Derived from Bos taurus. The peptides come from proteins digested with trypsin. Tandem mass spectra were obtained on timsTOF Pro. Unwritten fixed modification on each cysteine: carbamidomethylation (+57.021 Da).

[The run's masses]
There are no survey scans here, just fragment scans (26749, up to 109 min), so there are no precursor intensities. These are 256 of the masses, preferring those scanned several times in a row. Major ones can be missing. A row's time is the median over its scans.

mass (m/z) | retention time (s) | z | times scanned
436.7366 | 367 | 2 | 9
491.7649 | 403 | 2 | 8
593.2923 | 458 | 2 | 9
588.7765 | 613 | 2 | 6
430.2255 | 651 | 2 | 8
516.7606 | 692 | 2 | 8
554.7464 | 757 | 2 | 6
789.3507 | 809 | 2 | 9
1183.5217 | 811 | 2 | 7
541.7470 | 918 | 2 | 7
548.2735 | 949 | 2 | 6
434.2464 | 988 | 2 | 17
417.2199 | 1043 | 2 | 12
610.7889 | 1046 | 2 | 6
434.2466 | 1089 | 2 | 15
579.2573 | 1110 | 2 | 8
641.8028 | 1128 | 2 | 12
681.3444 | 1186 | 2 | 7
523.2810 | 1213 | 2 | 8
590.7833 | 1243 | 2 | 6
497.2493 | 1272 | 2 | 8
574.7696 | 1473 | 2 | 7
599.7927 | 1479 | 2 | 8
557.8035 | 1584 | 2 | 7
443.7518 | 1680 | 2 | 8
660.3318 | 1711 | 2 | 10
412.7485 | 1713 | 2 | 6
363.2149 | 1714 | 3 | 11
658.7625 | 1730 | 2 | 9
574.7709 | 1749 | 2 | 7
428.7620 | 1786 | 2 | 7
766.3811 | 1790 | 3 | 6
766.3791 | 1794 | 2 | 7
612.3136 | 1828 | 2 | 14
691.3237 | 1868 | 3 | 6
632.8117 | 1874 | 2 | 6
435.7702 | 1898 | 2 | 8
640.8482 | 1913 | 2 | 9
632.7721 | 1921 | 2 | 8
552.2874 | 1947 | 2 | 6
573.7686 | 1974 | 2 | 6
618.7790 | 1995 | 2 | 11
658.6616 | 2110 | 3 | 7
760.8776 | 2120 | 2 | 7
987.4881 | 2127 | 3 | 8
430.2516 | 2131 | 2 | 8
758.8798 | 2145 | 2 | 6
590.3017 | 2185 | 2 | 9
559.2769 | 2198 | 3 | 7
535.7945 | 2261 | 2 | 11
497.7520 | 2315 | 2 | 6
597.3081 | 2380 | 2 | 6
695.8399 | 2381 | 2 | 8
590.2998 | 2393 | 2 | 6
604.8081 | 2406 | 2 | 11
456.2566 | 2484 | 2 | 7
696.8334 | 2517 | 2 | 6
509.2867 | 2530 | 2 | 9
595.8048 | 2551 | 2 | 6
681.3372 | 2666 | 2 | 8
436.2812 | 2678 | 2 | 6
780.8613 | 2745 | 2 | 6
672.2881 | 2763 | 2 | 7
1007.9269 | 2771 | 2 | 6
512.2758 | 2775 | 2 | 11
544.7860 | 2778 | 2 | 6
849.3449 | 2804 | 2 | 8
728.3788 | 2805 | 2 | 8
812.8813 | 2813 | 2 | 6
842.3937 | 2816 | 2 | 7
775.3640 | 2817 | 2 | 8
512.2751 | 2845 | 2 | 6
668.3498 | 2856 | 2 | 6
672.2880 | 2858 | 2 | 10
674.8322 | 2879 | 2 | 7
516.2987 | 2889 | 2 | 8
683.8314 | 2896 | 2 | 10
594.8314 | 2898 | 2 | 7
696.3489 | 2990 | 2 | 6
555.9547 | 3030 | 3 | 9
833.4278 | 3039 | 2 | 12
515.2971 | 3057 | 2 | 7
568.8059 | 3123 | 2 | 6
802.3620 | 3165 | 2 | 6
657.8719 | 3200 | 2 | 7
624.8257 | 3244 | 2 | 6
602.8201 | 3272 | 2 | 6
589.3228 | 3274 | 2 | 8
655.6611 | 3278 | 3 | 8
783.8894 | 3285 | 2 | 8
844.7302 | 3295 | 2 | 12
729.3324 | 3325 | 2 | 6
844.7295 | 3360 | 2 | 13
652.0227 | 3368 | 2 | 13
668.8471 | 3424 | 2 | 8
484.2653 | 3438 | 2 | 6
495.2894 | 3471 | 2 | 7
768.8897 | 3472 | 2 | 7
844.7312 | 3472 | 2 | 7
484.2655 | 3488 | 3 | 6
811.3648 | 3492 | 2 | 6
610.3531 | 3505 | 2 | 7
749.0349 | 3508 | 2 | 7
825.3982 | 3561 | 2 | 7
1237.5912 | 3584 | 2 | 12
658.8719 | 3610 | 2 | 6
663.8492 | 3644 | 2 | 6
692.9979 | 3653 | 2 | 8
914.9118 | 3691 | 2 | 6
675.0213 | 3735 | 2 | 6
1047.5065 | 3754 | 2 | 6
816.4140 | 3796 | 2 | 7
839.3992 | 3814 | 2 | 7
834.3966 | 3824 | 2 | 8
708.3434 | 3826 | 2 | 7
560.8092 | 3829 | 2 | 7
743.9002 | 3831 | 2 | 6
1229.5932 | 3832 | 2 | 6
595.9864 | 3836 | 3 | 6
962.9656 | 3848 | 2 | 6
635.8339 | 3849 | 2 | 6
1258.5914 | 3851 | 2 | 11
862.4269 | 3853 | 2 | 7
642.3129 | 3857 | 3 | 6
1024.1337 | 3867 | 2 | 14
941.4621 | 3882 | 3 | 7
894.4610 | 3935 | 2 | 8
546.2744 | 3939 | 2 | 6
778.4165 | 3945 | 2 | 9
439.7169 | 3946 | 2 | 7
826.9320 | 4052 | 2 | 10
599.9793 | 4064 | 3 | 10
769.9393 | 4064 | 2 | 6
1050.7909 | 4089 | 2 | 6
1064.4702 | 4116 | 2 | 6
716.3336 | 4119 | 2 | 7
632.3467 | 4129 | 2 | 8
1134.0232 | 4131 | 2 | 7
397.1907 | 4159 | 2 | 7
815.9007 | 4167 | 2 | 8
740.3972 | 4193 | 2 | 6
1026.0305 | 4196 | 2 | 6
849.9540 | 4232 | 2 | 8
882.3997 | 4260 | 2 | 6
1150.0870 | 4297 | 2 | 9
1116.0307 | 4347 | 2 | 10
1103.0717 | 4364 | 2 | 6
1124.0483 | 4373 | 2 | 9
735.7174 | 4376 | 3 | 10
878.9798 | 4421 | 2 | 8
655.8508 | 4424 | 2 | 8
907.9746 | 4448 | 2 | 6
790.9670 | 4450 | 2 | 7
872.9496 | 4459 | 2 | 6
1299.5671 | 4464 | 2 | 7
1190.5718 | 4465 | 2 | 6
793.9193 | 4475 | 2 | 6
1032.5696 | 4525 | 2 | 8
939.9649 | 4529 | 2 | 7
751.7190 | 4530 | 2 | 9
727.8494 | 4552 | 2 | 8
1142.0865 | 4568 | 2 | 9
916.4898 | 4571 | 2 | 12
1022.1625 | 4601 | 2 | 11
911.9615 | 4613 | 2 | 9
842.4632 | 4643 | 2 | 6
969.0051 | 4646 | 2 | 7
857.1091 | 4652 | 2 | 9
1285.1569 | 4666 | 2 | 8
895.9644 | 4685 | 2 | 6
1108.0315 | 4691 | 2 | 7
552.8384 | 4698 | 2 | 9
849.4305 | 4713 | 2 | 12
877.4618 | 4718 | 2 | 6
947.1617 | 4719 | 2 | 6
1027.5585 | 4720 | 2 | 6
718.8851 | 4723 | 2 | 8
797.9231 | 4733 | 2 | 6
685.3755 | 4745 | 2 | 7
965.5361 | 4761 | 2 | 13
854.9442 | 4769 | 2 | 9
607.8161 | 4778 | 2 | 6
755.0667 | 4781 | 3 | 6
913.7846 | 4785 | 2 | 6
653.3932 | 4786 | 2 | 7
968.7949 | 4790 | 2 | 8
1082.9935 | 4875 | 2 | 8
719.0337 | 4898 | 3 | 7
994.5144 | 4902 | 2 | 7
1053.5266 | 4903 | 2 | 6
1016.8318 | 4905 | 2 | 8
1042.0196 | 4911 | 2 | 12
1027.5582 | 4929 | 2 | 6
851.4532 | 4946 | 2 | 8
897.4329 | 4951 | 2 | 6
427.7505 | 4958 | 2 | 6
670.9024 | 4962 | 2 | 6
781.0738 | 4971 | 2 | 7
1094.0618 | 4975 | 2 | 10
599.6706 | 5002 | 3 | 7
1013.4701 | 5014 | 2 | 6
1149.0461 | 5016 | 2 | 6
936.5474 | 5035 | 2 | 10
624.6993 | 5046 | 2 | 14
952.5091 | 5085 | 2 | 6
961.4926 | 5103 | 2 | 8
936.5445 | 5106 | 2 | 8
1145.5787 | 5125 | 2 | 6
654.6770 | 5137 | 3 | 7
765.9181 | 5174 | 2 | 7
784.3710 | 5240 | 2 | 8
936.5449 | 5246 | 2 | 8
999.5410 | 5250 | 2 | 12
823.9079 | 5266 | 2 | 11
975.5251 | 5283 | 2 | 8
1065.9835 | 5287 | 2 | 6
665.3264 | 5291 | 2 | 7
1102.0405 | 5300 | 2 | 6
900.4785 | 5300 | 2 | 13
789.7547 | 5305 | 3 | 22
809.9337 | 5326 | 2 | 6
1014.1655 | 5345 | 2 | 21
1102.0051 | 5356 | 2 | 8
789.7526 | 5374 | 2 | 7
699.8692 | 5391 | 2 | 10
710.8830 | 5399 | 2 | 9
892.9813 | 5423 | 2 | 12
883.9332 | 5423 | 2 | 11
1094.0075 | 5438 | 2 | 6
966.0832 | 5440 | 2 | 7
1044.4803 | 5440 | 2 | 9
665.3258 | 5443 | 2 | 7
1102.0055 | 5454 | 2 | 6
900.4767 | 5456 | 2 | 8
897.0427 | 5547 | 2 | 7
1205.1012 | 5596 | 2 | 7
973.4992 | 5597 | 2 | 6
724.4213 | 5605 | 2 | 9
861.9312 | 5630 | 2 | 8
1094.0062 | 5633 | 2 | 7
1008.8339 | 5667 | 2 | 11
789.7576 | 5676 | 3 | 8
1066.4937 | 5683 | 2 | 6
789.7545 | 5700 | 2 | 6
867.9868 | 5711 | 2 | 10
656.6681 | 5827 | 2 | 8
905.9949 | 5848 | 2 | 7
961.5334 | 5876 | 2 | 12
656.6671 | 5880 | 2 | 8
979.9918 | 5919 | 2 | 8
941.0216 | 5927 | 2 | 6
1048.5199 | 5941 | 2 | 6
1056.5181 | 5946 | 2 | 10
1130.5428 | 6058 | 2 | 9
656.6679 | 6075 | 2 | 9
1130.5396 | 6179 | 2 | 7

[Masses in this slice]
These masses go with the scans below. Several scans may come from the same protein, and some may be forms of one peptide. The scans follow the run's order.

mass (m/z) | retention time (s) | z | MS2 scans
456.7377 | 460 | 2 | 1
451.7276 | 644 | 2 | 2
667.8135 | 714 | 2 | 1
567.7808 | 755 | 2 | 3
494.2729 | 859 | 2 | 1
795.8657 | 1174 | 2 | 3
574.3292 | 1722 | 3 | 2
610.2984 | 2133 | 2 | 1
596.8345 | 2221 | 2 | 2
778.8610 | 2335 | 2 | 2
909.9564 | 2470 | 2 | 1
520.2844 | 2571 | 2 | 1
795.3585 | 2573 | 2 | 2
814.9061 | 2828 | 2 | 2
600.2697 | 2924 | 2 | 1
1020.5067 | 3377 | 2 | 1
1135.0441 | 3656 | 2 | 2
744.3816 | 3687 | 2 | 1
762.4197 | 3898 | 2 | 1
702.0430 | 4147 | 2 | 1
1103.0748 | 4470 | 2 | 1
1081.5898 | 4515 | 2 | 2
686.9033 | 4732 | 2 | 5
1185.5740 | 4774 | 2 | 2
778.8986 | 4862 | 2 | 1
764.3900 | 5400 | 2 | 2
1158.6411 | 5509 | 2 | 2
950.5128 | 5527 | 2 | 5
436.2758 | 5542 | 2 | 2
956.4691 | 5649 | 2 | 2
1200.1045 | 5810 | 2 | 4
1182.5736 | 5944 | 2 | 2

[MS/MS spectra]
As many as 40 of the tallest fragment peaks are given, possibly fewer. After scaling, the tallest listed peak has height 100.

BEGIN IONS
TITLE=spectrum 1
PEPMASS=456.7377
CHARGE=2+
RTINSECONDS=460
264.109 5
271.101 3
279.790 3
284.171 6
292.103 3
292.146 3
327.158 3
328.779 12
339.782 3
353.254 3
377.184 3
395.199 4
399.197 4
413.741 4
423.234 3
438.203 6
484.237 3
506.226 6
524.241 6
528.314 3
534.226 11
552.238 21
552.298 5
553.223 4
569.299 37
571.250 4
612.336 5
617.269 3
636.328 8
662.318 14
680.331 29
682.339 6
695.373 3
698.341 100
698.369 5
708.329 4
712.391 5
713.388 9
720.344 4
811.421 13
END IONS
First choice: TLELGDHK
Conf.: 99%
Peak annotations:
y2	284.171
y3	399.197
y4-H2O	438.203
y5	569.299
y6-H2O	680.331
y6	698.341
y7	811.421

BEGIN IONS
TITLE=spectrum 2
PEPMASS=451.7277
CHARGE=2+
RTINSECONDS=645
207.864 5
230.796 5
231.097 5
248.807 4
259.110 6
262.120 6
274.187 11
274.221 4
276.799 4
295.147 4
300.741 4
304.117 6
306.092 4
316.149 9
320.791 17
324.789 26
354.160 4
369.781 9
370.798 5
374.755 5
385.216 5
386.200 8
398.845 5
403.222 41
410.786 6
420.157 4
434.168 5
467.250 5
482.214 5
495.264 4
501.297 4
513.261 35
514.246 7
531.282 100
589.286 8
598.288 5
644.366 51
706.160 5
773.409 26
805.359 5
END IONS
First choice: EEIQEVR
Conf.: 99%
Peak annotations:
a2	231.097
y2	274.187
b3-H2O	354.160
y3-H2O	385.216
y3-NH3	386.200
y3	403.222
b4-H2O	482.214
y4	531.282
y5	644.366
y6	773.409

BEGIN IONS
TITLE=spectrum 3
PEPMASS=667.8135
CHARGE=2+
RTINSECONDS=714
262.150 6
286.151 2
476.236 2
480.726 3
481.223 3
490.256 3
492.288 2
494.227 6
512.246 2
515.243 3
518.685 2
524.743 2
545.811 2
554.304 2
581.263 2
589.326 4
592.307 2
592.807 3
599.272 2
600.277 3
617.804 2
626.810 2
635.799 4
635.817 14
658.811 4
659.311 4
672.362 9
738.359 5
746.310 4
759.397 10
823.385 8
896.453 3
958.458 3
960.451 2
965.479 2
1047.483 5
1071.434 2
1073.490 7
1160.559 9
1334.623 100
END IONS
First choice: SSLSHSM(+15.99)VIDSR
Conf.: 99%
Peak annotations:
y2	262.150
y8²⁺	480.726
y4	490.256
b5-H2O	494.227
b5	512.246
y9-H2O²⁺	515.243
b6-H2O	581.263
y5	589.326
b6	599.272
p-CH4SO²⁺	635.817
p-H2O²⁺	658.811
p-NH3²⁺	659.311
y6-CH4SO	672.362
b7	746.310
y7-CH4SO	759.397
y7	823.385
y8-CH4SO	896.453
b9	958.458
y8	960.451
y9	1047.483
b10	1073.490
y10	1160.559
p	1334.623

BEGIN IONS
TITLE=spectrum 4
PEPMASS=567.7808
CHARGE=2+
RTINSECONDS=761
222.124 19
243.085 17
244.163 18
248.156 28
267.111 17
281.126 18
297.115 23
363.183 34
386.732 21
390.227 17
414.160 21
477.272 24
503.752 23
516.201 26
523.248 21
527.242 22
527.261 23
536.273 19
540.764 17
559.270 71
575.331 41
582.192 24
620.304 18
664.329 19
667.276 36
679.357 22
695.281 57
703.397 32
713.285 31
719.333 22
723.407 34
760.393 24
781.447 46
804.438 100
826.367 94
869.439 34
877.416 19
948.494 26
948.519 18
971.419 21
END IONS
First choice: ADGSTQVIDTK
Conf.: 99%
Peak annotations:
y2	248.156
y3	363.183
b5-H2O	414.160
y10-H2O²⁺	523.248
p-NH3²⁺	559.270
y5	575.331
y6	703.397
y7	804.438
y9	948.494
b10-NH3	971.419

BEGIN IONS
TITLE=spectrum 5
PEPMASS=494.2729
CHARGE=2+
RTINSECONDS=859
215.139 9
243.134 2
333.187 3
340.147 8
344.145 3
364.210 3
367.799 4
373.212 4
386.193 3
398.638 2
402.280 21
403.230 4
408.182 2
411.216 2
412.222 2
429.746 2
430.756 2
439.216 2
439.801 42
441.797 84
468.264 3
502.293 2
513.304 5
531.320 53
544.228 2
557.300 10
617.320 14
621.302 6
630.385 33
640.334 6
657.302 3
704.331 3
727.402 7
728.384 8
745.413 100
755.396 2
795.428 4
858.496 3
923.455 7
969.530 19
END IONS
First choice: EIDVEVRK
Conf.: 99%
Peak annotations:
a2	215.139
b2	243.134
b3-H2O	340.147
int DVE	344.145
y6-H2O²⁺	364.210
y6²⁺	373.212
y3	402.280
b7-H2O²⁺	412.222
y7²⁺	429.746
b4-H2O	439.216
y4-H2O	513.304
y4	531.320
y5	630.385
y6-H2O	727.402
y6-NH3	728.384
y6	745.413
y7	858.496

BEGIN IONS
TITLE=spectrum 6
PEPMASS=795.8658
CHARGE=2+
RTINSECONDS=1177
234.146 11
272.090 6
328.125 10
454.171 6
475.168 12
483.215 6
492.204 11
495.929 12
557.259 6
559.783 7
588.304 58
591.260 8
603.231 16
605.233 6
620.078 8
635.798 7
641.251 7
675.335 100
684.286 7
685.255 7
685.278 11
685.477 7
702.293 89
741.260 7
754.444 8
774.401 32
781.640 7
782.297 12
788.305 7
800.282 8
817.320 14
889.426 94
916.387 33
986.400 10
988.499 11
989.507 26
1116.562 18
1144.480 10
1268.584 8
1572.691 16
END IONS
First choice: DSSGQQVDVSPTSQR
Conf.: 90%
Peak annotations:
b3-H2O	272.090
b5	475.168
y5	588.304
b6	603.231
y6	675.335
b7-H2O	684.286
b7-NH3	685.278
b7	702.293
y7	774.401
b8	817.320
y8	889.426
b9	916.387
b10-NH3	986.400
y9	988.499
y10	1116.562

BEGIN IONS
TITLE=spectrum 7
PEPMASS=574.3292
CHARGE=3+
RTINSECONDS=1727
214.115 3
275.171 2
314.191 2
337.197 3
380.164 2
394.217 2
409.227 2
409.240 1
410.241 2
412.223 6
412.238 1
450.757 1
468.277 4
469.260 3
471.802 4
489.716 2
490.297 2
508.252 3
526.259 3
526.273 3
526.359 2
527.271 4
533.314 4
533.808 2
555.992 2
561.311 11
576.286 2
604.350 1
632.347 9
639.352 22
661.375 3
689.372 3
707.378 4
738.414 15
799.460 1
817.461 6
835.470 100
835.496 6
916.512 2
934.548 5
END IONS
First choice: unassigned

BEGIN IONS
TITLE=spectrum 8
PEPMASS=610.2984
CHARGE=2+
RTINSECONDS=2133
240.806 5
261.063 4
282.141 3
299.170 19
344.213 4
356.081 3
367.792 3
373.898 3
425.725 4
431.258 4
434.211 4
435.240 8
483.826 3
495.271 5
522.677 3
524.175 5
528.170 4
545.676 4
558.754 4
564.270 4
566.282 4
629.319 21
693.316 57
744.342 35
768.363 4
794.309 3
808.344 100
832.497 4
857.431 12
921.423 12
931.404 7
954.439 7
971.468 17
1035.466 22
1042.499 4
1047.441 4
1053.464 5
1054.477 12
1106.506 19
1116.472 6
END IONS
First choice: LANIDEEM(+15.99)LR
Conf.: 99%
Peak annotations:
b3-NH3	282.141
b3	299.170
y3	435.240
y4	564.270
y5-CH4SO	629.319
y5	693.316
y6-CH4SO	744.342
y6	808.344
y7-CH4SO	857.431
y7	921.423
y8-CH4SO	971.468
y8	1035.466
y9	1106.506

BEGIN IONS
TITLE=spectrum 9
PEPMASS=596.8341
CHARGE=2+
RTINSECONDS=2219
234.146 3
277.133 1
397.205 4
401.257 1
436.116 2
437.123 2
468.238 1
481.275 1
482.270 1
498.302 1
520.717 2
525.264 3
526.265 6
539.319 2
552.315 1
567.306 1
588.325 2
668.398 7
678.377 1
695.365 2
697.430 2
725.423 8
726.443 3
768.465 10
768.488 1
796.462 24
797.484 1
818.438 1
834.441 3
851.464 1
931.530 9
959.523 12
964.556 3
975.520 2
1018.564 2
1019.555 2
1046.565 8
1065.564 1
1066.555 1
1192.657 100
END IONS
First choice: DIIRAVGAYSK
Conf.: 99%
Peak annotations:
y2	234.146
y3	397.205
y4	468.238
b4-NH3	481.275
b4	498.302
y5	525.264
y10²⁺	539.319
b5-NH3	552.315
p-NH3²⁺	588.325
b6	668.398
y7	695.365
a7	697.430
b7	725.423
a8	768.465
b8	796.462
y8-NH3	834.441
y8	851.464
a9	931.530
b9	959.523
y9	964.556
a10	1018.564
b10	1046.565
p	1192.657

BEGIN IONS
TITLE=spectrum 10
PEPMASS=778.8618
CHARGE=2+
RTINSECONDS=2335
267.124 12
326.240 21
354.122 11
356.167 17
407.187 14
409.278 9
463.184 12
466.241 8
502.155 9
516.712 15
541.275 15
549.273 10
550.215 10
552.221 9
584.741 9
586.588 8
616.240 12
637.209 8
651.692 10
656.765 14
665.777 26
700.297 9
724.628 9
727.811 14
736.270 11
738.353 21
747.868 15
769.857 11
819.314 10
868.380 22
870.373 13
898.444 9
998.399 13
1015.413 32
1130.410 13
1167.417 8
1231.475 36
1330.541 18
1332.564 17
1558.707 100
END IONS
First choice: LLVTDM(+15.99)SDAEQYR
Conf.: 90%
Peak annotations:
b3	326.240
b4-H2O	409.278
int VTDM(+15.99)	463.184
y3	466.241
y10²⁺	616.240
y11-H2O²⁺	656.765
y11²⁺	665.777
p-H2O²⁺	769.857
y7	868.380
b9-CH4SO	898.444
y8-NH3	998.399
y8	1015.413
y9	1130.410
y10	1231.475
y11	1330.541

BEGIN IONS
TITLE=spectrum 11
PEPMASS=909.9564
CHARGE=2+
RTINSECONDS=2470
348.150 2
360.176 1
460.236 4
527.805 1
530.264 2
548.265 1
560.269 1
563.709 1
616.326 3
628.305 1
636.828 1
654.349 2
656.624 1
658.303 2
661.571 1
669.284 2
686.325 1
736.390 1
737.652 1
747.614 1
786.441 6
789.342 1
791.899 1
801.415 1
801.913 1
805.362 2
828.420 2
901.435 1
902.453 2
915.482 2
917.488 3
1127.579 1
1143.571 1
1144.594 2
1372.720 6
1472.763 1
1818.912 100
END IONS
First choice: FAEVTQEVEVARPTDK
Conf.: 90%
Peak annotations:
b3	348.150
y4	460.236
b5-H2O	530.264
b5	548.265
y5	616.326
b6-H2O	658.303
y13²⁺	736.390
y7	786.441
y14-H2O²⁺	791.899
b7	805.362
p-NH3²⁺	901.435
y8	915.482
y10	1143.571
y12	1372.720
p	1818.912

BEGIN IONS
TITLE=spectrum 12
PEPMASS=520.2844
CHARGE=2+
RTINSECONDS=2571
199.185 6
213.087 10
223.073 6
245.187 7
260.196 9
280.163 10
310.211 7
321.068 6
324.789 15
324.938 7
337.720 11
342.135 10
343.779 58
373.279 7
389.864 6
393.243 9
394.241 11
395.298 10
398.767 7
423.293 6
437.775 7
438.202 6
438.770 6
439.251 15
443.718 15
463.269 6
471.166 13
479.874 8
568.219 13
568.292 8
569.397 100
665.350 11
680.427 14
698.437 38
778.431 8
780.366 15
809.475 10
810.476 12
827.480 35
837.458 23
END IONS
First choice: DPEEPVLLK
Conf.: 99%
Peak annotations:
b2	213.087
y2	260.196
int PVL	310.211
b3	342.135
y3	373.279
int PVLL	423.293
int EPVL	439.251
b4	471.166
b5	568.219
y5	569.397
y6-H2O	680.427
y6	698.437
b7	780.366
y7-H2O	809.475
y7	827.480

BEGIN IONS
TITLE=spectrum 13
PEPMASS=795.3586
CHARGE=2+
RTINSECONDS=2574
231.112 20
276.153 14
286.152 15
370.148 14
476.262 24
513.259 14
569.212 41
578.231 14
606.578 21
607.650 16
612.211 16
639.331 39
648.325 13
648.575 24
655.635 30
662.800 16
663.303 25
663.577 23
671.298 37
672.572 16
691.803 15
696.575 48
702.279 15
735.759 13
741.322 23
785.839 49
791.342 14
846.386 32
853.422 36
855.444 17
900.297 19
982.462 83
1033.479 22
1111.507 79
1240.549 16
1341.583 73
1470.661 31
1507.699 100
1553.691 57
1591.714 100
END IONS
First choice: FTTEEEVDYTVEK
Conf.: 99%
Peak annotations:
b2-H2O	231.112
y2	276.153
y4	476.262
y5	639.331
y11²⁺	671.298
y7	853.422
y8	982.462
y9	1111.507
y10	1240.549
y11	1341.583

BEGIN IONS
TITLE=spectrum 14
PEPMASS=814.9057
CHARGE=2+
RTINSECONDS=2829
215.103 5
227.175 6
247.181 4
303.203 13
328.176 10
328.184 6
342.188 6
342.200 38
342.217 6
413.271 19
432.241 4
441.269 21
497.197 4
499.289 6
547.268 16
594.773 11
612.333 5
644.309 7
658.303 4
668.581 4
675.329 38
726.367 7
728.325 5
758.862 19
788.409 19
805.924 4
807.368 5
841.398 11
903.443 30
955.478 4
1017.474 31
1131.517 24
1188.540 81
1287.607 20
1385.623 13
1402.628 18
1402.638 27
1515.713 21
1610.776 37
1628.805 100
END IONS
First choice: ILDVGNNDIQDEGVK
Conf.: 99%
Peak annotations:
int DV	215.103
b2	227.175
y3	303.203
int LDV	328.184
b3	342.200
a4	413.271
y4	432.241
b4	441.269
y5	547.268
y11²⁺	594.773
b6	612.333
y12²⁺	644.309
y6-NH3	658.303
y6	675.329
b7	726.367
y7	788.409
b8	841.398
y8	903.443
y9	1017.474
y10	1131.517
y11	1188.540
y12	1287.607
y13-NH3	1385.623
y13	1402.638
y14	1515.713
p	1628.805

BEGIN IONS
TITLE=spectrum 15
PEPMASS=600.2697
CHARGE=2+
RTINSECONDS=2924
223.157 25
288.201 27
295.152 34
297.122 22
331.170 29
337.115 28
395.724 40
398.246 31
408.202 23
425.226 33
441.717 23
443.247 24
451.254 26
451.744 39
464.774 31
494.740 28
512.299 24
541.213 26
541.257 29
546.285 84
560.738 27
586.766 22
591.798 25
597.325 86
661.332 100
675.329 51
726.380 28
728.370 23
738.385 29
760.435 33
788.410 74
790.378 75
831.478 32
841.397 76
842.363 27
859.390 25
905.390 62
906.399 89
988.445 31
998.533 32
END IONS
First choice: FFDEPM(+15.99)ELR
Conf.: 99%
Peak annotations:
y2	288.201
y5²⁺	331.170
y5	661.332
y6-CH4SO	726.380
y6	790.378
y7-CH4SO	841.397
y7	905.390

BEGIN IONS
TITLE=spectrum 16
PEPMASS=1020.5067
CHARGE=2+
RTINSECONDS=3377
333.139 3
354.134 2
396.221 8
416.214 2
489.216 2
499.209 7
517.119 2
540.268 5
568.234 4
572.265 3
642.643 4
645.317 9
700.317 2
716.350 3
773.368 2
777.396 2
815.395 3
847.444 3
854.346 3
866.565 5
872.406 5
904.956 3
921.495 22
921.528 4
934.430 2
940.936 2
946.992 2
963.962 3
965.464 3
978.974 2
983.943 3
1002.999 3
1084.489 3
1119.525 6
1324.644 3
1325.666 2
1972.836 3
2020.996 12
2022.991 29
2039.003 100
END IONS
First choice: INSVGSSASSTQPLLVHEDV
Conf.: 90%
Peak annotations:
int SSAS	333.139
b4-H2O	396.221
y4	499.209
b6-H2O	540.268
b7	645.317
b8	716.350
b10-H2O	872.406
y8	921.495
y19²⁺	963.962
b12	1119.525
y12	1324.644

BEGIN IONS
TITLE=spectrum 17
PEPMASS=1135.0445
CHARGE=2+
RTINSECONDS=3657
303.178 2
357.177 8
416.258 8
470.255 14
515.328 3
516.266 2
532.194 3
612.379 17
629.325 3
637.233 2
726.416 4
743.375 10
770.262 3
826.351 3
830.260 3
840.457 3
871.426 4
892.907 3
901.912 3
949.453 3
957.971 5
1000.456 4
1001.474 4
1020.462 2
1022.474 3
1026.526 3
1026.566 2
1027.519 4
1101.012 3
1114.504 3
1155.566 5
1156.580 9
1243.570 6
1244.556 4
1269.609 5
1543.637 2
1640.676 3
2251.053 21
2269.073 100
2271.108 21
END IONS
First choice: NIELICQENEGENNPVLQR
Conf.: 99%
Peak annotations:
y2	303.178
b3	357.177
y3	416.258
b4	470.255
y4	515.328
y5	612.379
y6	726.416
b6	743.375
y7	840.457
b7	871.426
b8	1000.456
y9	1026.526
b9	1114.504
y10	1155.566
b10	1243.570
y11	1269.609
b13	1543.637
b14-NH3	1640.676
p	2269.073

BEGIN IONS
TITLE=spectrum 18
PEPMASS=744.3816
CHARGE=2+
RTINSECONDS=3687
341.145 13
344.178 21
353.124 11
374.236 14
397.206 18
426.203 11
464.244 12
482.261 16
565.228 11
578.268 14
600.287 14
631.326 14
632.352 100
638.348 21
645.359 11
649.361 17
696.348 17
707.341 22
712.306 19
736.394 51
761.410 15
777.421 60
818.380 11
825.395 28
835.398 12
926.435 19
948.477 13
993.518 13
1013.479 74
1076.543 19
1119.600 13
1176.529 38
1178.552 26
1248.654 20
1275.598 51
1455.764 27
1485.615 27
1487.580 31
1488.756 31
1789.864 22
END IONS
First choice: LVVYSTIDDSTFK
Conf.: 99%
Peak annotations:
y4-H2O	464.244
y4	482.261
b6-H2O	645.359
y6	712.306
y7	825.395
y8	926.435
y9	1013.479
y10	1176.529
y11	1275.598

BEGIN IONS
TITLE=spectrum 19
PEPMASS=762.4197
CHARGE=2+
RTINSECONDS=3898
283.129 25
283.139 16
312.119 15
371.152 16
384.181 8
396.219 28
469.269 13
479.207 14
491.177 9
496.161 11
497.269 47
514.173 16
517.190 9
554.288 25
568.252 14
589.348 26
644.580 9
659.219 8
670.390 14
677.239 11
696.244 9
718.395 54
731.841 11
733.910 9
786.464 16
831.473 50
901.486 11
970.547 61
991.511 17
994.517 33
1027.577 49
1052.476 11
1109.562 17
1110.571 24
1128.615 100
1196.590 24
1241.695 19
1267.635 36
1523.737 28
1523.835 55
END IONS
First choice: GPQITGPSVEGALGLK
Conf.: 90%
Peak annotations:
b3	283.139
b4	396.219
a5	469.269
b5	497.269
b6	554.288
y15²⁺	733.910
y8	786.464
y10	970.547
y11	1027.577
y12	1128.615
y13	1241.695
p	1523.835
Probable co-eluting peptide: EEASDYLELDTIK (2+, m/z 763.36): y5 589.348, y6 718.395, y7 831.473, y9 1109.562, y10 1196.590, y11 1267.635

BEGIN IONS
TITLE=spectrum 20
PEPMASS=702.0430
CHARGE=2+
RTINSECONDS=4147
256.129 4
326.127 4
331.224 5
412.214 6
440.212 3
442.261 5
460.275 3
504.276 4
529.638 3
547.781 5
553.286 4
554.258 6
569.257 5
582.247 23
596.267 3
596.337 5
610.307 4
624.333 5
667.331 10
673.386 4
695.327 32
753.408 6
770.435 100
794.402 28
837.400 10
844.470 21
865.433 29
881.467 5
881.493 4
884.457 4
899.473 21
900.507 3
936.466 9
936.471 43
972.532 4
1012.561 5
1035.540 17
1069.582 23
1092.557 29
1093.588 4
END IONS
First choice: not identified

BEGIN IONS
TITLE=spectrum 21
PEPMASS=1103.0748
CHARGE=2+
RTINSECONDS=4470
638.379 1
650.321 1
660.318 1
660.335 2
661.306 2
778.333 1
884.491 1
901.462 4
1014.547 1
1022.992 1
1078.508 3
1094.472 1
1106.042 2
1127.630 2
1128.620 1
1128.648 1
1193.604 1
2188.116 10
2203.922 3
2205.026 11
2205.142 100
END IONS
First choice: GHLDNISNNLLIGAINVENGK
Conf.: 90%
Peak annotations:
b6	650.321
y6	660.335
y9	901.462
y10	1014.547
b10	1078.508
y11	1127.630
p	2205.142

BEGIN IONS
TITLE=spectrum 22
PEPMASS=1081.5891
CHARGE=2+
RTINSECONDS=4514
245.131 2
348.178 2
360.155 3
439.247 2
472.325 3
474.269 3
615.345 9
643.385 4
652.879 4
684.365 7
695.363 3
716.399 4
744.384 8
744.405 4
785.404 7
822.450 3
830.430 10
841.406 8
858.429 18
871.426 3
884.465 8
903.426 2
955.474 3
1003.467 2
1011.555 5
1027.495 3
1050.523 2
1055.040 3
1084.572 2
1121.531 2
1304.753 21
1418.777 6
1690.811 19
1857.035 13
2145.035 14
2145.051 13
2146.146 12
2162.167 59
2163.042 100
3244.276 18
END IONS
First choice: AAYPVLENPPLIVTPSQQPK
Conf.: 90%
Peak annotations:
b6	615.345
y12²⁺	652.879
y6	684.365
b7	744.384
y7	785.404
y15-NH3²⁺	822.450
a8	830.430
b8-NH3	841.406
b8	858.429
y8	884.465
b9	955.474
y12	1304.753
y13	1418.777
y17	1857.035
p	2162.167

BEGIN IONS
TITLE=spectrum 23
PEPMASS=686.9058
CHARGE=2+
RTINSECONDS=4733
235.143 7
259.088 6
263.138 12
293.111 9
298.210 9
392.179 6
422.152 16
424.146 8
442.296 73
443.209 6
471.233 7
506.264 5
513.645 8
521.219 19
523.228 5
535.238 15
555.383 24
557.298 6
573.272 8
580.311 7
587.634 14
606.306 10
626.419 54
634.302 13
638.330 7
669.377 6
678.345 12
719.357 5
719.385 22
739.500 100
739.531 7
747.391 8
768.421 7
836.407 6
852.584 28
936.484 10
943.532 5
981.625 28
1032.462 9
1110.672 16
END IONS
First choice: VYEELLAIPVVK
Conf.: 99%
Peak annotations:
a2	235.143
b2	263.138
int YE	293.111
int LLA	298.210
b3	392.179
int YEE	422.152
y4	442.296
b4	521.219
int YEEL	535.238
y5	555.383
a5	606.306
y6	626.419
b5	634.302
y7	739.500
b6	747.391
y8	852.584
y9	981.625
y10	1110.672

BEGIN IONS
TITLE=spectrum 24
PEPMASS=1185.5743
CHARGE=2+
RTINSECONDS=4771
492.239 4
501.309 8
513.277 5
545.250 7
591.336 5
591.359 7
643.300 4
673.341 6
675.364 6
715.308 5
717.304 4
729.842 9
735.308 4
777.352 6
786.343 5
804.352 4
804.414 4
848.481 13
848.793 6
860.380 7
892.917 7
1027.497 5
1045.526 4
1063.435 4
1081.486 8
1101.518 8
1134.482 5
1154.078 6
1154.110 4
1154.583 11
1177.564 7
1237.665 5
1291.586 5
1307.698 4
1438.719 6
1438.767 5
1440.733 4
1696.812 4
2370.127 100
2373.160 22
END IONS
First choice: VAM(+15.99)QDATAQMAM(+15.99)LQFISSGLPK
Conf.: 90%
Peak annotations:
y5	501.309
b7-H2O	715.308
b8-H2O	786.343
b8	804.352
y8	848.481
b10	1063.435
b11	1134.482
y12	1307.698
y13	1438.767
p	2370.127

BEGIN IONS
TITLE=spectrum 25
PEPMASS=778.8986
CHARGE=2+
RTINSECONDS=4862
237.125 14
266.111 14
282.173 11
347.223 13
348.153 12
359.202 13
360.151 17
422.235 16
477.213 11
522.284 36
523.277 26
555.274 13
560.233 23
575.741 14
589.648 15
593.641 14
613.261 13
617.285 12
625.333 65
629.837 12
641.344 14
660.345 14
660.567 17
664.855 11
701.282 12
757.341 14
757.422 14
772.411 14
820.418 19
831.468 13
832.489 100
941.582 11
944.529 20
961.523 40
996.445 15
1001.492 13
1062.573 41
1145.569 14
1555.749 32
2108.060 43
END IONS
First choice: EFAFTEPLVTFQK
Conf.: 90%
Peak annotations:
b3	348.153
y3	422.235
b4-H2O	477.213
y9-NH3²⁺	523.277
y7	832.489
y8	961.523
y9	1062.573

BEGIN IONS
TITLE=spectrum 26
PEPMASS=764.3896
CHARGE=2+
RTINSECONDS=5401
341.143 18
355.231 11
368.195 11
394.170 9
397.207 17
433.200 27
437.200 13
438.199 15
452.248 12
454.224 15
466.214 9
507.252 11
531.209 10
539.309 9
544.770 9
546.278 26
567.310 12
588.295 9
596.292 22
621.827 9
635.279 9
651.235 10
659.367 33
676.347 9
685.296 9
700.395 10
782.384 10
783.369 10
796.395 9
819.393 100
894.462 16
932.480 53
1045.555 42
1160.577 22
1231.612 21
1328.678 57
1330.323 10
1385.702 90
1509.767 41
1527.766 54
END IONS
First choice: AAGPADLLCLLEER
Conf.: 99%
Peak annotations:
int GPAD	341.143
b5	368.195
y3	433.200
y4	546.278
b7	596.292
y5	659.367
y6	819.393
y7	932.480
y8	1045.555
y9	1160.577
y10	1231.612
y11	1328.678
y12	1385.702
p	1527.766

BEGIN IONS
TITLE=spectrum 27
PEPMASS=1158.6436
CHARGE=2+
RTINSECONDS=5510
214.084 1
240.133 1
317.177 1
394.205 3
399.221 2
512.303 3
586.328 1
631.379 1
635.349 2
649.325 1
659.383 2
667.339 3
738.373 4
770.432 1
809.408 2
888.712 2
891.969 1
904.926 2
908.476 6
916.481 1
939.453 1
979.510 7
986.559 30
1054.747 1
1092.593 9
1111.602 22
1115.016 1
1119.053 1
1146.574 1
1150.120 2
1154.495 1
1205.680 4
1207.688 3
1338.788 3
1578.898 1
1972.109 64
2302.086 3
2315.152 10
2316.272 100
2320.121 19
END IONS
First choice: SSGLPPGAAAVALLPVTLDTPVNR
Conf.: 90%
Peak annotations:
b3-H2O	214.084
int PPGAA	394.205
y5	586.328
b8-H2O	649.325
b8	667.339
b9	738.373
b10	809.408
b11	908.476
b12	979.510
y20²⁺	986.559
b13	1092.593
y10	1111.602
p-NH3²⁺	1150.120
b14	1205.680
y15	1578.898
y20	1972.109
p	2316.272

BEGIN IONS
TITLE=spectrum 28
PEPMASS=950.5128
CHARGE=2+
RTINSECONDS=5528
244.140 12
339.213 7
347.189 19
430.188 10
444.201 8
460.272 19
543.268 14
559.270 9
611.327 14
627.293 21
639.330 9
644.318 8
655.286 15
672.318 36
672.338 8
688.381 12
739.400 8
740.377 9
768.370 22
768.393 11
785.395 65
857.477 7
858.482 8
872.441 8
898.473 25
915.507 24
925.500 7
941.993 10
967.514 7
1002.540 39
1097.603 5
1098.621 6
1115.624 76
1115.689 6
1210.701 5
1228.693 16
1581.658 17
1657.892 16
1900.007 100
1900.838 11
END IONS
First choice: LELSDNIISGGLEVLAEK
Conf.: 99%
Peak annotations:
y3	347.189
int LSDN	430.188
y4	460.272
a6	644.318
b6-NH3	655.286
b6	672.318
y6	688.381
b7-NH3	768.370
b7	785.395
y8	858.482
b8	898.473
y9	915.507
p-NH3²⁺	941.993
b9-H2O	967.514
y10	1002.540
y11-H2O	1097.603
y11	1115.624
y12-H2O	1210.701
y12	1228.693
y16	1657.892
p	1900.007

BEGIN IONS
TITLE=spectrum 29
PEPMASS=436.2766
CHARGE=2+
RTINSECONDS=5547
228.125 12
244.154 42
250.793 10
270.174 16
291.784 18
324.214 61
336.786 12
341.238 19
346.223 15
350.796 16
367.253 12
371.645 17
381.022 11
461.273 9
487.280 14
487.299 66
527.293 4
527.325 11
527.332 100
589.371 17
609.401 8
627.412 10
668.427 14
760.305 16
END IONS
First choice: KKQAAAVR
Conf.: 65%
Peak annotations:
y5²⁺	244.154
y5	487.299
b5	527.332

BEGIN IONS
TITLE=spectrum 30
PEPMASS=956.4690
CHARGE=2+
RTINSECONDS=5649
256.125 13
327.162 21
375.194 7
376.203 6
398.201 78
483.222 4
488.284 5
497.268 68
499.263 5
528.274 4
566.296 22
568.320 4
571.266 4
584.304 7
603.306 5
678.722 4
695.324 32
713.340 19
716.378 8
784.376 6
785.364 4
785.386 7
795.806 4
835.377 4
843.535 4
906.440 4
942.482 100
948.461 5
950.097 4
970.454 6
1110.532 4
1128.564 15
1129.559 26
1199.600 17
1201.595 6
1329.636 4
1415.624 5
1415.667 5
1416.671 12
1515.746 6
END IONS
First choice: (+42.01)-AAAAAVSEAWPELDLAER
Conf.: 99%
Peak annotations:
b3	256.125
b4	327.162
y3	375.194
b5	398.201
y4	488.284
b6	497.268
b7-H2O	566.296
b7	584.304
y5	603.306
b8-H2O	695.324
b8	713.340
y6	716.378
b9	784.376
y8	942.482
b10	970.454
y9	1128.564
y10	1199.600
y12	1415.667

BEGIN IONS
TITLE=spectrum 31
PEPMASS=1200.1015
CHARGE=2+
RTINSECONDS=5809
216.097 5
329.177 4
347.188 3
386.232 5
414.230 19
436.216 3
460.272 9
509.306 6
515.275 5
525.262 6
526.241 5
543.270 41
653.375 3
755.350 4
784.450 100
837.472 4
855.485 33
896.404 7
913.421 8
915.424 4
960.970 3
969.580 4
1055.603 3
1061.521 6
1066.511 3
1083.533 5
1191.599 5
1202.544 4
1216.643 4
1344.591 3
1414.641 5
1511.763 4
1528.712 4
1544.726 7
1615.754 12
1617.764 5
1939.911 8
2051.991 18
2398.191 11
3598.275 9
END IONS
First choice: SLNVEPDGTGLTCSLAPNILSQL
Conf.: 90%
Peak annotations:
int SQ	216.097
y3-H2O	329.177
y3	347.188
b4	414.230
y4	460.272
a5	515.275
b5-H2O	525.262
b5-NH3	526.241
b5	543.270
b7	755.350
y7	784.450
y8-H2O	837.472
y8	855.485
b9-NH3	896.404
b9	913.421
y10	1055.603
b11-NH3	1066.511
b11	1083.533
p-NH3²⁺	1191.599
b13	1344.591
b15	1544.726
b16	1615.754
b19	1939.911

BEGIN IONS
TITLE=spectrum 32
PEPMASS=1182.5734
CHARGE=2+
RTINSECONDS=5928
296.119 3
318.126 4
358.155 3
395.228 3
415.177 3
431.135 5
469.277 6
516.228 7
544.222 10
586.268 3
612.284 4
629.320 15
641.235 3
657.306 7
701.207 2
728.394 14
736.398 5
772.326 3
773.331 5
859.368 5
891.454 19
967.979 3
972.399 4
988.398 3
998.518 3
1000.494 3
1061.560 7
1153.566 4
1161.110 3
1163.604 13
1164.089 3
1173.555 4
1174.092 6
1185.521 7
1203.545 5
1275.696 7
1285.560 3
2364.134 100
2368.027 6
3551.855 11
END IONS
First choice: GEDLELDSETITGLYVSFFTK
Conf.: 99%
Peak annotations:
int SET	318.126
y3	395.228
b4	415.177
a5	516.228
b5	544.222
y5	629.320
b6	657.306
y6	728.394
b7	772.326
b8	859.368
y7	891.454
b9	988.398
y9	1061.560
p-H2O²⁺	1173.555
y11	1275.696
b12-H2O	1285.560
p	2364.134

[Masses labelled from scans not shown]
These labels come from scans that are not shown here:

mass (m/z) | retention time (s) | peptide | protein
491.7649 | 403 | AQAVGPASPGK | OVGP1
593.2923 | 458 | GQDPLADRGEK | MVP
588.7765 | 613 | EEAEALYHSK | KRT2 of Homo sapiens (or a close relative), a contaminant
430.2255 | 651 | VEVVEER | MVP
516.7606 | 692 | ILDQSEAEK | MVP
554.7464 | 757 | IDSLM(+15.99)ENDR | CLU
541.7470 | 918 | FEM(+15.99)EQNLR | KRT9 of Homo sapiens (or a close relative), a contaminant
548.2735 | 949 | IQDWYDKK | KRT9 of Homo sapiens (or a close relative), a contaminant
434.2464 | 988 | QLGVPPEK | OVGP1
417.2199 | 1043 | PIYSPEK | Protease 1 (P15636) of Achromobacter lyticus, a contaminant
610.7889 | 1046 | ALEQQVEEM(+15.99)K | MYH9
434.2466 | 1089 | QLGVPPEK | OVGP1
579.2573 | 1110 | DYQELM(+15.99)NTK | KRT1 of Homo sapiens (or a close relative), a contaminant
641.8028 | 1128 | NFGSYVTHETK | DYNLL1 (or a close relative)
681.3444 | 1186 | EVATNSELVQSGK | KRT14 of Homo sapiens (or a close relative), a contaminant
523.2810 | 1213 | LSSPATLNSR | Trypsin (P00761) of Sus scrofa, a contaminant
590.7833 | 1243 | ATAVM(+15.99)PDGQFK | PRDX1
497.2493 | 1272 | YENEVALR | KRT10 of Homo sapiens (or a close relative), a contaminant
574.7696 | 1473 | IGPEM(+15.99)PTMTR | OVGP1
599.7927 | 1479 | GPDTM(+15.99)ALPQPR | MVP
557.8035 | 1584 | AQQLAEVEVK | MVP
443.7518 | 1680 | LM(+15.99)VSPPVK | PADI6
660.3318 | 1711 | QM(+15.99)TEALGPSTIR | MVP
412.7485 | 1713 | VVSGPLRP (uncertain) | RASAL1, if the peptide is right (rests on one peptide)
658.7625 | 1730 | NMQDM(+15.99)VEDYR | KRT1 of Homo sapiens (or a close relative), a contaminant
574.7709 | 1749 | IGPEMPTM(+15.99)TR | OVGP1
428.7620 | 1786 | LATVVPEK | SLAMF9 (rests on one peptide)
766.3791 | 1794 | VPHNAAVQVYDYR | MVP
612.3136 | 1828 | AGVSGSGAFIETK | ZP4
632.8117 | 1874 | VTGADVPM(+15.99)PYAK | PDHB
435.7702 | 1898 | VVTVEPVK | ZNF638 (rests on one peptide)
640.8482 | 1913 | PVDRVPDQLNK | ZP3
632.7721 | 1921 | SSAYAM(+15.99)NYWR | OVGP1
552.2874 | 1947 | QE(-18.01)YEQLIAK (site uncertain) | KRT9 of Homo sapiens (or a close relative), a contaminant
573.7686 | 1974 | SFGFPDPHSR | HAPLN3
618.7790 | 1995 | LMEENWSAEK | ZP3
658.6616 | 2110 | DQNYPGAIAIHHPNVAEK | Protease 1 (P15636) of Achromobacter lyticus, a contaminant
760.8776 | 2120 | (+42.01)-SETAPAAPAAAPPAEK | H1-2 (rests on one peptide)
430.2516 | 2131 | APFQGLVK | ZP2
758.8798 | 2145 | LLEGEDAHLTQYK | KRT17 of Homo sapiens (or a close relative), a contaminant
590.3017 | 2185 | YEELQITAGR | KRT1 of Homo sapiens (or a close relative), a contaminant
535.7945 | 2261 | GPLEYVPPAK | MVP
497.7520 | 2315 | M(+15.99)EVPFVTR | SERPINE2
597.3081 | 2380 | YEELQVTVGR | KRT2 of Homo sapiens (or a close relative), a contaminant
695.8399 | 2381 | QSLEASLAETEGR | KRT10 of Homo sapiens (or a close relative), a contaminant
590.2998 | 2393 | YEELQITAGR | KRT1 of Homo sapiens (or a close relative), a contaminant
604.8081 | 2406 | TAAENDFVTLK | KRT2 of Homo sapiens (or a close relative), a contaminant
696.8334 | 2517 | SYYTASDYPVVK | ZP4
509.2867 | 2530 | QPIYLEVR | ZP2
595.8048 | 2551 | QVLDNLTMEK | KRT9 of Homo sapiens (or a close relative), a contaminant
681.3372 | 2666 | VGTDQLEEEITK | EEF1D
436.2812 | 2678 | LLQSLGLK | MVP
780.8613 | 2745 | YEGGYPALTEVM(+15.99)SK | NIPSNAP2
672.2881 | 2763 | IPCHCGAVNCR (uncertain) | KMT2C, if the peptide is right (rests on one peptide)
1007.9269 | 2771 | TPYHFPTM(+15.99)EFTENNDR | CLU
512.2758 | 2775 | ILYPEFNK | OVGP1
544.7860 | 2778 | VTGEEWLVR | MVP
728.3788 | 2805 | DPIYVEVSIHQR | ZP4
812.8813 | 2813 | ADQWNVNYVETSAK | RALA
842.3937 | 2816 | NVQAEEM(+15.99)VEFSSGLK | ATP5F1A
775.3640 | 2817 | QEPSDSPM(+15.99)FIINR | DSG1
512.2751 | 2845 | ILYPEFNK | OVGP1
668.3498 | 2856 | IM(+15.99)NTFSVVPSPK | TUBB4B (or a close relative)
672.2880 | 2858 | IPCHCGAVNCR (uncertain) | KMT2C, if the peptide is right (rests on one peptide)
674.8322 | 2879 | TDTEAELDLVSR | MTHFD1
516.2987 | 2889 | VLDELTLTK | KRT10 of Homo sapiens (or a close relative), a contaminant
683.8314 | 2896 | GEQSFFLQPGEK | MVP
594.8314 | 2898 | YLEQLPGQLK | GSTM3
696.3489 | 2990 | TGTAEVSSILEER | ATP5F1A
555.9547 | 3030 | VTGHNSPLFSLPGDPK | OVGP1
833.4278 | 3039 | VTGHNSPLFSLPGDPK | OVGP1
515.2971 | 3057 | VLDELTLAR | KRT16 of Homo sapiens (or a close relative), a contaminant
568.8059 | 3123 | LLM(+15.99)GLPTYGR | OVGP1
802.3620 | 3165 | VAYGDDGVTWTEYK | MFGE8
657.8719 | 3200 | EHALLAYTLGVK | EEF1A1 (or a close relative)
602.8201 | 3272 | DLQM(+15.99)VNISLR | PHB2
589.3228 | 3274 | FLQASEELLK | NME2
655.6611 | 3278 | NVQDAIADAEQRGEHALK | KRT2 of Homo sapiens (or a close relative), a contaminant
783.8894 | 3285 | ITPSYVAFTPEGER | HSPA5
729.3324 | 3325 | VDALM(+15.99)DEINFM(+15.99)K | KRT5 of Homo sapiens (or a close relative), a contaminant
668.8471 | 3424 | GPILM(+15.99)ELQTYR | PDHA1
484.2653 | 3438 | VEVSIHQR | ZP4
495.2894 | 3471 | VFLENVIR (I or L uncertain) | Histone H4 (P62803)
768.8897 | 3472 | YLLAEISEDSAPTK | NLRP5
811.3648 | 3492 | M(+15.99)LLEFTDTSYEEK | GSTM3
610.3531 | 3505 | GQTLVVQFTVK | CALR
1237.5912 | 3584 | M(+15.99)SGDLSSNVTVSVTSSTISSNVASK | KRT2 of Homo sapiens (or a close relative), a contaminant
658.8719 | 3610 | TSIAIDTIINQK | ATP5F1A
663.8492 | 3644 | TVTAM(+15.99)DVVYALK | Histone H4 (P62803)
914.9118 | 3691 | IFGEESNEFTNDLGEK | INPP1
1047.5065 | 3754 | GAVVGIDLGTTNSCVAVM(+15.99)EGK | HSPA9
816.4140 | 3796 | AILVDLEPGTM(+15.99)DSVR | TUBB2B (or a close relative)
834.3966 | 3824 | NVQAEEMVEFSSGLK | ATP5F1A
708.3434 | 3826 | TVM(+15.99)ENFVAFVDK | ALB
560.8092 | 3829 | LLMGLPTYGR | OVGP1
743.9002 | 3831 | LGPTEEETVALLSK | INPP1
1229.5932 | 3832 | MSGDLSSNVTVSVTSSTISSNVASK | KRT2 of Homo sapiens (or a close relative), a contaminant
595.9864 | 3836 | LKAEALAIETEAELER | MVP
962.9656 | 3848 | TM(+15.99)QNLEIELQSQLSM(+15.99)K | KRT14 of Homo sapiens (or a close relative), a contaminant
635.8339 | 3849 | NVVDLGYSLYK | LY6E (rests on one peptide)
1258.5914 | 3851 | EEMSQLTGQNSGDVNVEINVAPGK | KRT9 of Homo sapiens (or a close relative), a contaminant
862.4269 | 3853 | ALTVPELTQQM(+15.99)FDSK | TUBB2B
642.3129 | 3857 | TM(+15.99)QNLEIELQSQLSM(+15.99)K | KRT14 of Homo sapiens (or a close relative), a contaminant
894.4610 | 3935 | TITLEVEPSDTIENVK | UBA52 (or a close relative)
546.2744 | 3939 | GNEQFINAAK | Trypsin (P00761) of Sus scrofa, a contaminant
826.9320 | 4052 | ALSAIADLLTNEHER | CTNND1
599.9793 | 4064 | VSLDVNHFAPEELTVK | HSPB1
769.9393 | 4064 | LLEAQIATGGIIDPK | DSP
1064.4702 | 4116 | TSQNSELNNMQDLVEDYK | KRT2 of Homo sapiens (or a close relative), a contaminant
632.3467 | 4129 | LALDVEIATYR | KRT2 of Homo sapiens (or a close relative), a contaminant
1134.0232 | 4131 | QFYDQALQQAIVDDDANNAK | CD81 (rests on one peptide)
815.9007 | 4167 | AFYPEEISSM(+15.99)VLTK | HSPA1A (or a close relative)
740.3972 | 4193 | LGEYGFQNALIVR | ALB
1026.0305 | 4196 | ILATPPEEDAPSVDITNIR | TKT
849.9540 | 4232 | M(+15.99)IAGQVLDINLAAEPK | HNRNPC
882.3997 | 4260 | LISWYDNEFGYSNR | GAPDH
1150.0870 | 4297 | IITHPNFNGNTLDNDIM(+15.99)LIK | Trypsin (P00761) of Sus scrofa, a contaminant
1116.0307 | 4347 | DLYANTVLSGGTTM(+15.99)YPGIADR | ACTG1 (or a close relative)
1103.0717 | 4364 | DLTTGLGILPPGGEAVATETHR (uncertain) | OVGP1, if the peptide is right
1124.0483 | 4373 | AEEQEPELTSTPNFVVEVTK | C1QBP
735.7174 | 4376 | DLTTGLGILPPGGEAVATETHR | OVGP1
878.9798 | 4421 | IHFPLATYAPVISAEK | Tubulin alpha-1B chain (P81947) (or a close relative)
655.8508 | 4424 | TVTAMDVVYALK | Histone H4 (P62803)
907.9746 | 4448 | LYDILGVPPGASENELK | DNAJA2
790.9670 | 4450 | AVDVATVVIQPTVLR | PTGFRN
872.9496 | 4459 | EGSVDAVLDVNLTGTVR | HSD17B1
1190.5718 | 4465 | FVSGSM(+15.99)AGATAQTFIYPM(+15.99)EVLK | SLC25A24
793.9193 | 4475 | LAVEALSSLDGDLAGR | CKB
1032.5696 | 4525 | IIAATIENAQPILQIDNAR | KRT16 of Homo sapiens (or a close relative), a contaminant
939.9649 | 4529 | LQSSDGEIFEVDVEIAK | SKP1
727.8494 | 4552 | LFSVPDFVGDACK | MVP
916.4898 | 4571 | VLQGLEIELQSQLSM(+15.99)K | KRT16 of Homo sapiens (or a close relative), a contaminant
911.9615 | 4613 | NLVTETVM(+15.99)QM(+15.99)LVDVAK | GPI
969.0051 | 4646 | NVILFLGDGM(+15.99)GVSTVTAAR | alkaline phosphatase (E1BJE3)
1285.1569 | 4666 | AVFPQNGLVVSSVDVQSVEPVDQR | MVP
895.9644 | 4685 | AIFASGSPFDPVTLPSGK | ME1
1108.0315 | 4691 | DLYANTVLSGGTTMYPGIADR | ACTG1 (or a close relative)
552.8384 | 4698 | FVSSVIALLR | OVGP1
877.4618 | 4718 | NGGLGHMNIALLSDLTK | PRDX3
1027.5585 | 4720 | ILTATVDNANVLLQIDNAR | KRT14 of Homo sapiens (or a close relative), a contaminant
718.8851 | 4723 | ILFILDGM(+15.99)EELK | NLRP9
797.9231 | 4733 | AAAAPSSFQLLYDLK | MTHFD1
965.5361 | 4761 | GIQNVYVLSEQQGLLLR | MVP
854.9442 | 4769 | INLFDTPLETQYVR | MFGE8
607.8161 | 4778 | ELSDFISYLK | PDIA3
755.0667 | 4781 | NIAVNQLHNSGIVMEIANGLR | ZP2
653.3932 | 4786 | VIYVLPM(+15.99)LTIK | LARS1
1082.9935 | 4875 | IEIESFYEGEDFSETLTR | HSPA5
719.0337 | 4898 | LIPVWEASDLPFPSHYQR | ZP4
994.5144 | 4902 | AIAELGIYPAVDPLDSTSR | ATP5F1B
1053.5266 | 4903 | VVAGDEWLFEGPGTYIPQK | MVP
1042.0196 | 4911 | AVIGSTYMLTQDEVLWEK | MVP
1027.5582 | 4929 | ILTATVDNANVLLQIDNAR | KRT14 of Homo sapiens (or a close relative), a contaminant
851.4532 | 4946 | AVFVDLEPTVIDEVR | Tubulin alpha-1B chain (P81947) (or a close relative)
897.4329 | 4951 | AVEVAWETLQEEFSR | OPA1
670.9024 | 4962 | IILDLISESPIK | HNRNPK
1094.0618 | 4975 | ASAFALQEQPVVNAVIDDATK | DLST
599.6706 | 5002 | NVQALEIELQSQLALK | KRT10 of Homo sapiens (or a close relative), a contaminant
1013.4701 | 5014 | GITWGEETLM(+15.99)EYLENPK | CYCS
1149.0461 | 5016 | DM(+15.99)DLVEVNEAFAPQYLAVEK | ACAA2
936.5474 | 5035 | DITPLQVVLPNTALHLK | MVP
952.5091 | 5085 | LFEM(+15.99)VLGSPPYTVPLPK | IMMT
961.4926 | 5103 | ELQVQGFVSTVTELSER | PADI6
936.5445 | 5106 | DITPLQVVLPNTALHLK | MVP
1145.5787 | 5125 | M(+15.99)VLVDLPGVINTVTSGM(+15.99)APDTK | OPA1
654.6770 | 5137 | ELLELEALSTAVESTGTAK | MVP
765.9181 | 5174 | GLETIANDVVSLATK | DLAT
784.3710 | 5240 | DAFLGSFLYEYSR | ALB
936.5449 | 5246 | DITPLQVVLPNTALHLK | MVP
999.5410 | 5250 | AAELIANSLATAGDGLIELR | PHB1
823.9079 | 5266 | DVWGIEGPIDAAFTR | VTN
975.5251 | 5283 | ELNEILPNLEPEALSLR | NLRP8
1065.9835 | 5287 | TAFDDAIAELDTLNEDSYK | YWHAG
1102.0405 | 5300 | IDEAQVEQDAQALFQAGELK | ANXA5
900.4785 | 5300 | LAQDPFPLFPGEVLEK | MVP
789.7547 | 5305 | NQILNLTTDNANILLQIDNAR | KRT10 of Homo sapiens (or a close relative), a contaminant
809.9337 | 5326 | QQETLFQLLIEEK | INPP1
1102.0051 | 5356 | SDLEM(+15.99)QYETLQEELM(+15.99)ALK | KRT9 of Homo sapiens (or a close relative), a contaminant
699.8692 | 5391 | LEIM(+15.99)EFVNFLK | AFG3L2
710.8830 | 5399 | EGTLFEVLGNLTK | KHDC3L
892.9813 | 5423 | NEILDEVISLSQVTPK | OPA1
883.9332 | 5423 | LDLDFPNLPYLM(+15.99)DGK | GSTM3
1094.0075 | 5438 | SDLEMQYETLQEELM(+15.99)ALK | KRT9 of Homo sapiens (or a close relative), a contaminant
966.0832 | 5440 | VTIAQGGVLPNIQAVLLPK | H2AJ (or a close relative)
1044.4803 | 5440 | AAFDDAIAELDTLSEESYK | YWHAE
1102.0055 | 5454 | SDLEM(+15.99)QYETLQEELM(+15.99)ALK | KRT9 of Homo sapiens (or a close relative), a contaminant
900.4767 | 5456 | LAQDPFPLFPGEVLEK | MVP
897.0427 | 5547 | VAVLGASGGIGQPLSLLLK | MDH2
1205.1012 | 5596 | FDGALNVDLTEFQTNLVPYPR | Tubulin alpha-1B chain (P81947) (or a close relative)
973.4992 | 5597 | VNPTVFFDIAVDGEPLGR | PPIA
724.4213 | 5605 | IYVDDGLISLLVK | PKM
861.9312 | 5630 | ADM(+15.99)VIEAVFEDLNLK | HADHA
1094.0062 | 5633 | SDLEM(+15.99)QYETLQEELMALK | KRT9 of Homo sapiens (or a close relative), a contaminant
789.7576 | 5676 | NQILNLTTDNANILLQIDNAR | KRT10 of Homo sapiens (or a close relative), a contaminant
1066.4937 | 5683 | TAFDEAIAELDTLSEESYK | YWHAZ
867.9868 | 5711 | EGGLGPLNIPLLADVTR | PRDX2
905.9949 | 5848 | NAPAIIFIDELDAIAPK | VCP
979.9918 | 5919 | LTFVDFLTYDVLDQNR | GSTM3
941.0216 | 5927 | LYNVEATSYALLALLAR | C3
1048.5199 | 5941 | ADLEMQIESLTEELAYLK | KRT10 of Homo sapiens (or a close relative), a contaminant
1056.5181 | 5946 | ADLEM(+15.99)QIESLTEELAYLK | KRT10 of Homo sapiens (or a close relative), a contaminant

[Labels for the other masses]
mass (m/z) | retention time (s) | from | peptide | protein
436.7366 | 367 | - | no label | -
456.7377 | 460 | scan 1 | TLELGDHK | CDH1
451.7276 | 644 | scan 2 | EEIQEVR | PDHA1
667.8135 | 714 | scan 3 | SSLSHSM(+15.99)VIDSR | SAMM50
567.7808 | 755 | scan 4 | ADGSTQVIDTK | DLD
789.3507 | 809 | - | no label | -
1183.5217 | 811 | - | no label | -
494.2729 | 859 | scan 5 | EIDVEVRK | PDHA1
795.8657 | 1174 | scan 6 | DSSGQQVDVSPTSQR | ACO2
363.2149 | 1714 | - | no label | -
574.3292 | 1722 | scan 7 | no label | -
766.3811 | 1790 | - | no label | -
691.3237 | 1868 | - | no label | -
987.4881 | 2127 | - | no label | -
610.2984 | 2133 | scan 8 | LANIDEEM(+15.99)LR | RARS1
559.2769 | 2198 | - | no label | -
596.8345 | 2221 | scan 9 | DIIRAVGAYSK | Protease 1 (P15636) of Achromobacter lyticus, a contaminant
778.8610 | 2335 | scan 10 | LLVTDM(+15.99)SDAEQYR | HAT1
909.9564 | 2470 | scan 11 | FAEVTQEVEVARPTDK | KIF23
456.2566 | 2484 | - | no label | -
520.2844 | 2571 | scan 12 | DPEEPVLLK | AKR1A1
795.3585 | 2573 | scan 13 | FTTEEEVDYTVEK | NFS1
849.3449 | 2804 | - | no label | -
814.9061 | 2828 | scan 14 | ILDVGNNDIQDEGVK | NLRP13
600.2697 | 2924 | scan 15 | FFDEPM(+15.99)ELR | ARFGAP3
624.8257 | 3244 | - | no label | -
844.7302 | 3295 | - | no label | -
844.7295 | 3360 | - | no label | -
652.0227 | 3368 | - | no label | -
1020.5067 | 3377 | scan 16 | INSVGSSASSTQPLLVHEDV | KIT
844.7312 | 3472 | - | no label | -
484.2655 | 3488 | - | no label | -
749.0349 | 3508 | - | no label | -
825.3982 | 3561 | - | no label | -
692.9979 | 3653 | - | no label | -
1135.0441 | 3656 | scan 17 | NIELICQENEGENNPVLQR | MAPRE1
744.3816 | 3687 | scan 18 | LVVYSTIDDSTFK | KIT
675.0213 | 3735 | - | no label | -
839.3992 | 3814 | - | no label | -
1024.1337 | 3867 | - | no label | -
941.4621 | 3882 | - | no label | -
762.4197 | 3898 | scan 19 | GPQITGPSVEGALGLK | AHNAK
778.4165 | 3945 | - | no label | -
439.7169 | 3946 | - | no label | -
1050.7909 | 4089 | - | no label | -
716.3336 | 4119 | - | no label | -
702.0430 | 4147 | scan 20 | no label | -
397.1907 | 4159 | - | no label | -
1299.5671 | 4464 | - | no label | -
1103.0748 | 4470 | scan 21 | GHLDNISNNLLIGAINVENGK | ACO2
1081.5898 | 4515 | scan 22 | AAYPVLENPPLIVTPSQQPK | RARS1
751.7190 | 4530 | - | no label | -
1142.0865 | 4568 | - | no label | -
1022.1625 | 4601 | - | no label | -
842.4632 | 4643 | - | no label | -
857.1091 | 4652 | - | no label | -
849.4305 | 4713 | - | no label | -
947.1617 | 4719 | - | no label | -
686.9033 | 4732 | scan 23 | VYEELLAIPVVK | EPRS1
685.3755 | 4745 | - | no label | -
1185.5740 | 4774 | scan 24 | VAM(+15.99)QDATAQMAM(+15.99)LQFISSGLPK | ACO2
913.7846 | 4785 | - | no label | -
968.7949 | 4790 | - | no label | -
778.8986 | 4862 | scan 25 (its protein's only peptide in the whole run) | EFAFTEPLVTFQK | CEP55 (rests on one peptide)
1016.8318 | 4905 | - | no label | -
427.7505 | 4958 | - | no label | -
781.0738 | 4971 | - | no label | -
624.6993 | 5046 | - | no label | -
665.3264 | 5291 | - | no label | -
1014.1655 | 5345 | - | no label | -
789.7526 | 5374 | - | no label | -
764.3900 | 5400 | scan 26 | AAGPADLLCLLEER | NLRP13
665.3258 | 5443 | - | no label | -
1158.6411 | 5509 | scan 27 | SSGLPPGAAAVALLPVTLDTPVNR | QDPR
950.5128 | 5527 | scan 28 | LELSDNIISGGLEVLAEK | ANP32E
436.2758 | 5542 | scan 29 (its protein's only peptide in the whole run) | KKQAAAVR (uncertain) | ZFHX4, if the peptide is right (rests on one peptide)
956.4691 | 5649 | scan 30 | (+42.01)-AAAAAVSEAWPELDLAER | LRRC47
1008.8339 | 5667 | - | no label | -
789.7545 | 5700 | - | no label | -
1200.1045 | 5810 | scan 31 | SLNVEPDGTGLTCSLAPNILSQL | PRDX5
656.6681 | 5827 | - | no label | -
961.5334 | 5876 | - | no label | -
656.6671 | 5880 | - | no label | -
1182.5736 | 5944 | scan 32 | GEDLELDSETITGLYVSFFTK | NLRP9
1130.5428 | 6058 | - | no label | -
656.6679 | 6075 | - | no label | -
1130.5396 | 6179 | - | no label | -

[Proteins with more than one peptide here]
- Scans 2 and 5: 2 peptides of Pyruvate dehydrogenase E1 component subunit alpha, somatic form, mitochondrial (PDHA1, A7MB35). These scans cover residues 305-311 and 337-344 of its 390 residues.
- Scans 6, 21 and 24: 3 peptides of Aconitate hydratase, mitochondrial (ACO2, P20004). These scans cover residues 96-117, 550-564 and 608-628 of its 780 residues.
- Scans 8 and 22: 2 peptides of Arginine--tRNA ligase, cytoplasmic (RARS1, A7YW98). These scans cover residues 90-109 and 547-556 of its 660 residues.
- Scans 14 and 26: 2 peptides of NLR family pyrin domain containing 13 (NLRP13, G3MYV6). These scans cover residues 56-69 and 961-975 of its 1089 residues.
- Scans 16 and 18: 2 peptides of Mast/stem cell growth factor receptor Kit (KIT, P43481). These scans cover residues 473-485 and 958-977 of its 977 residues.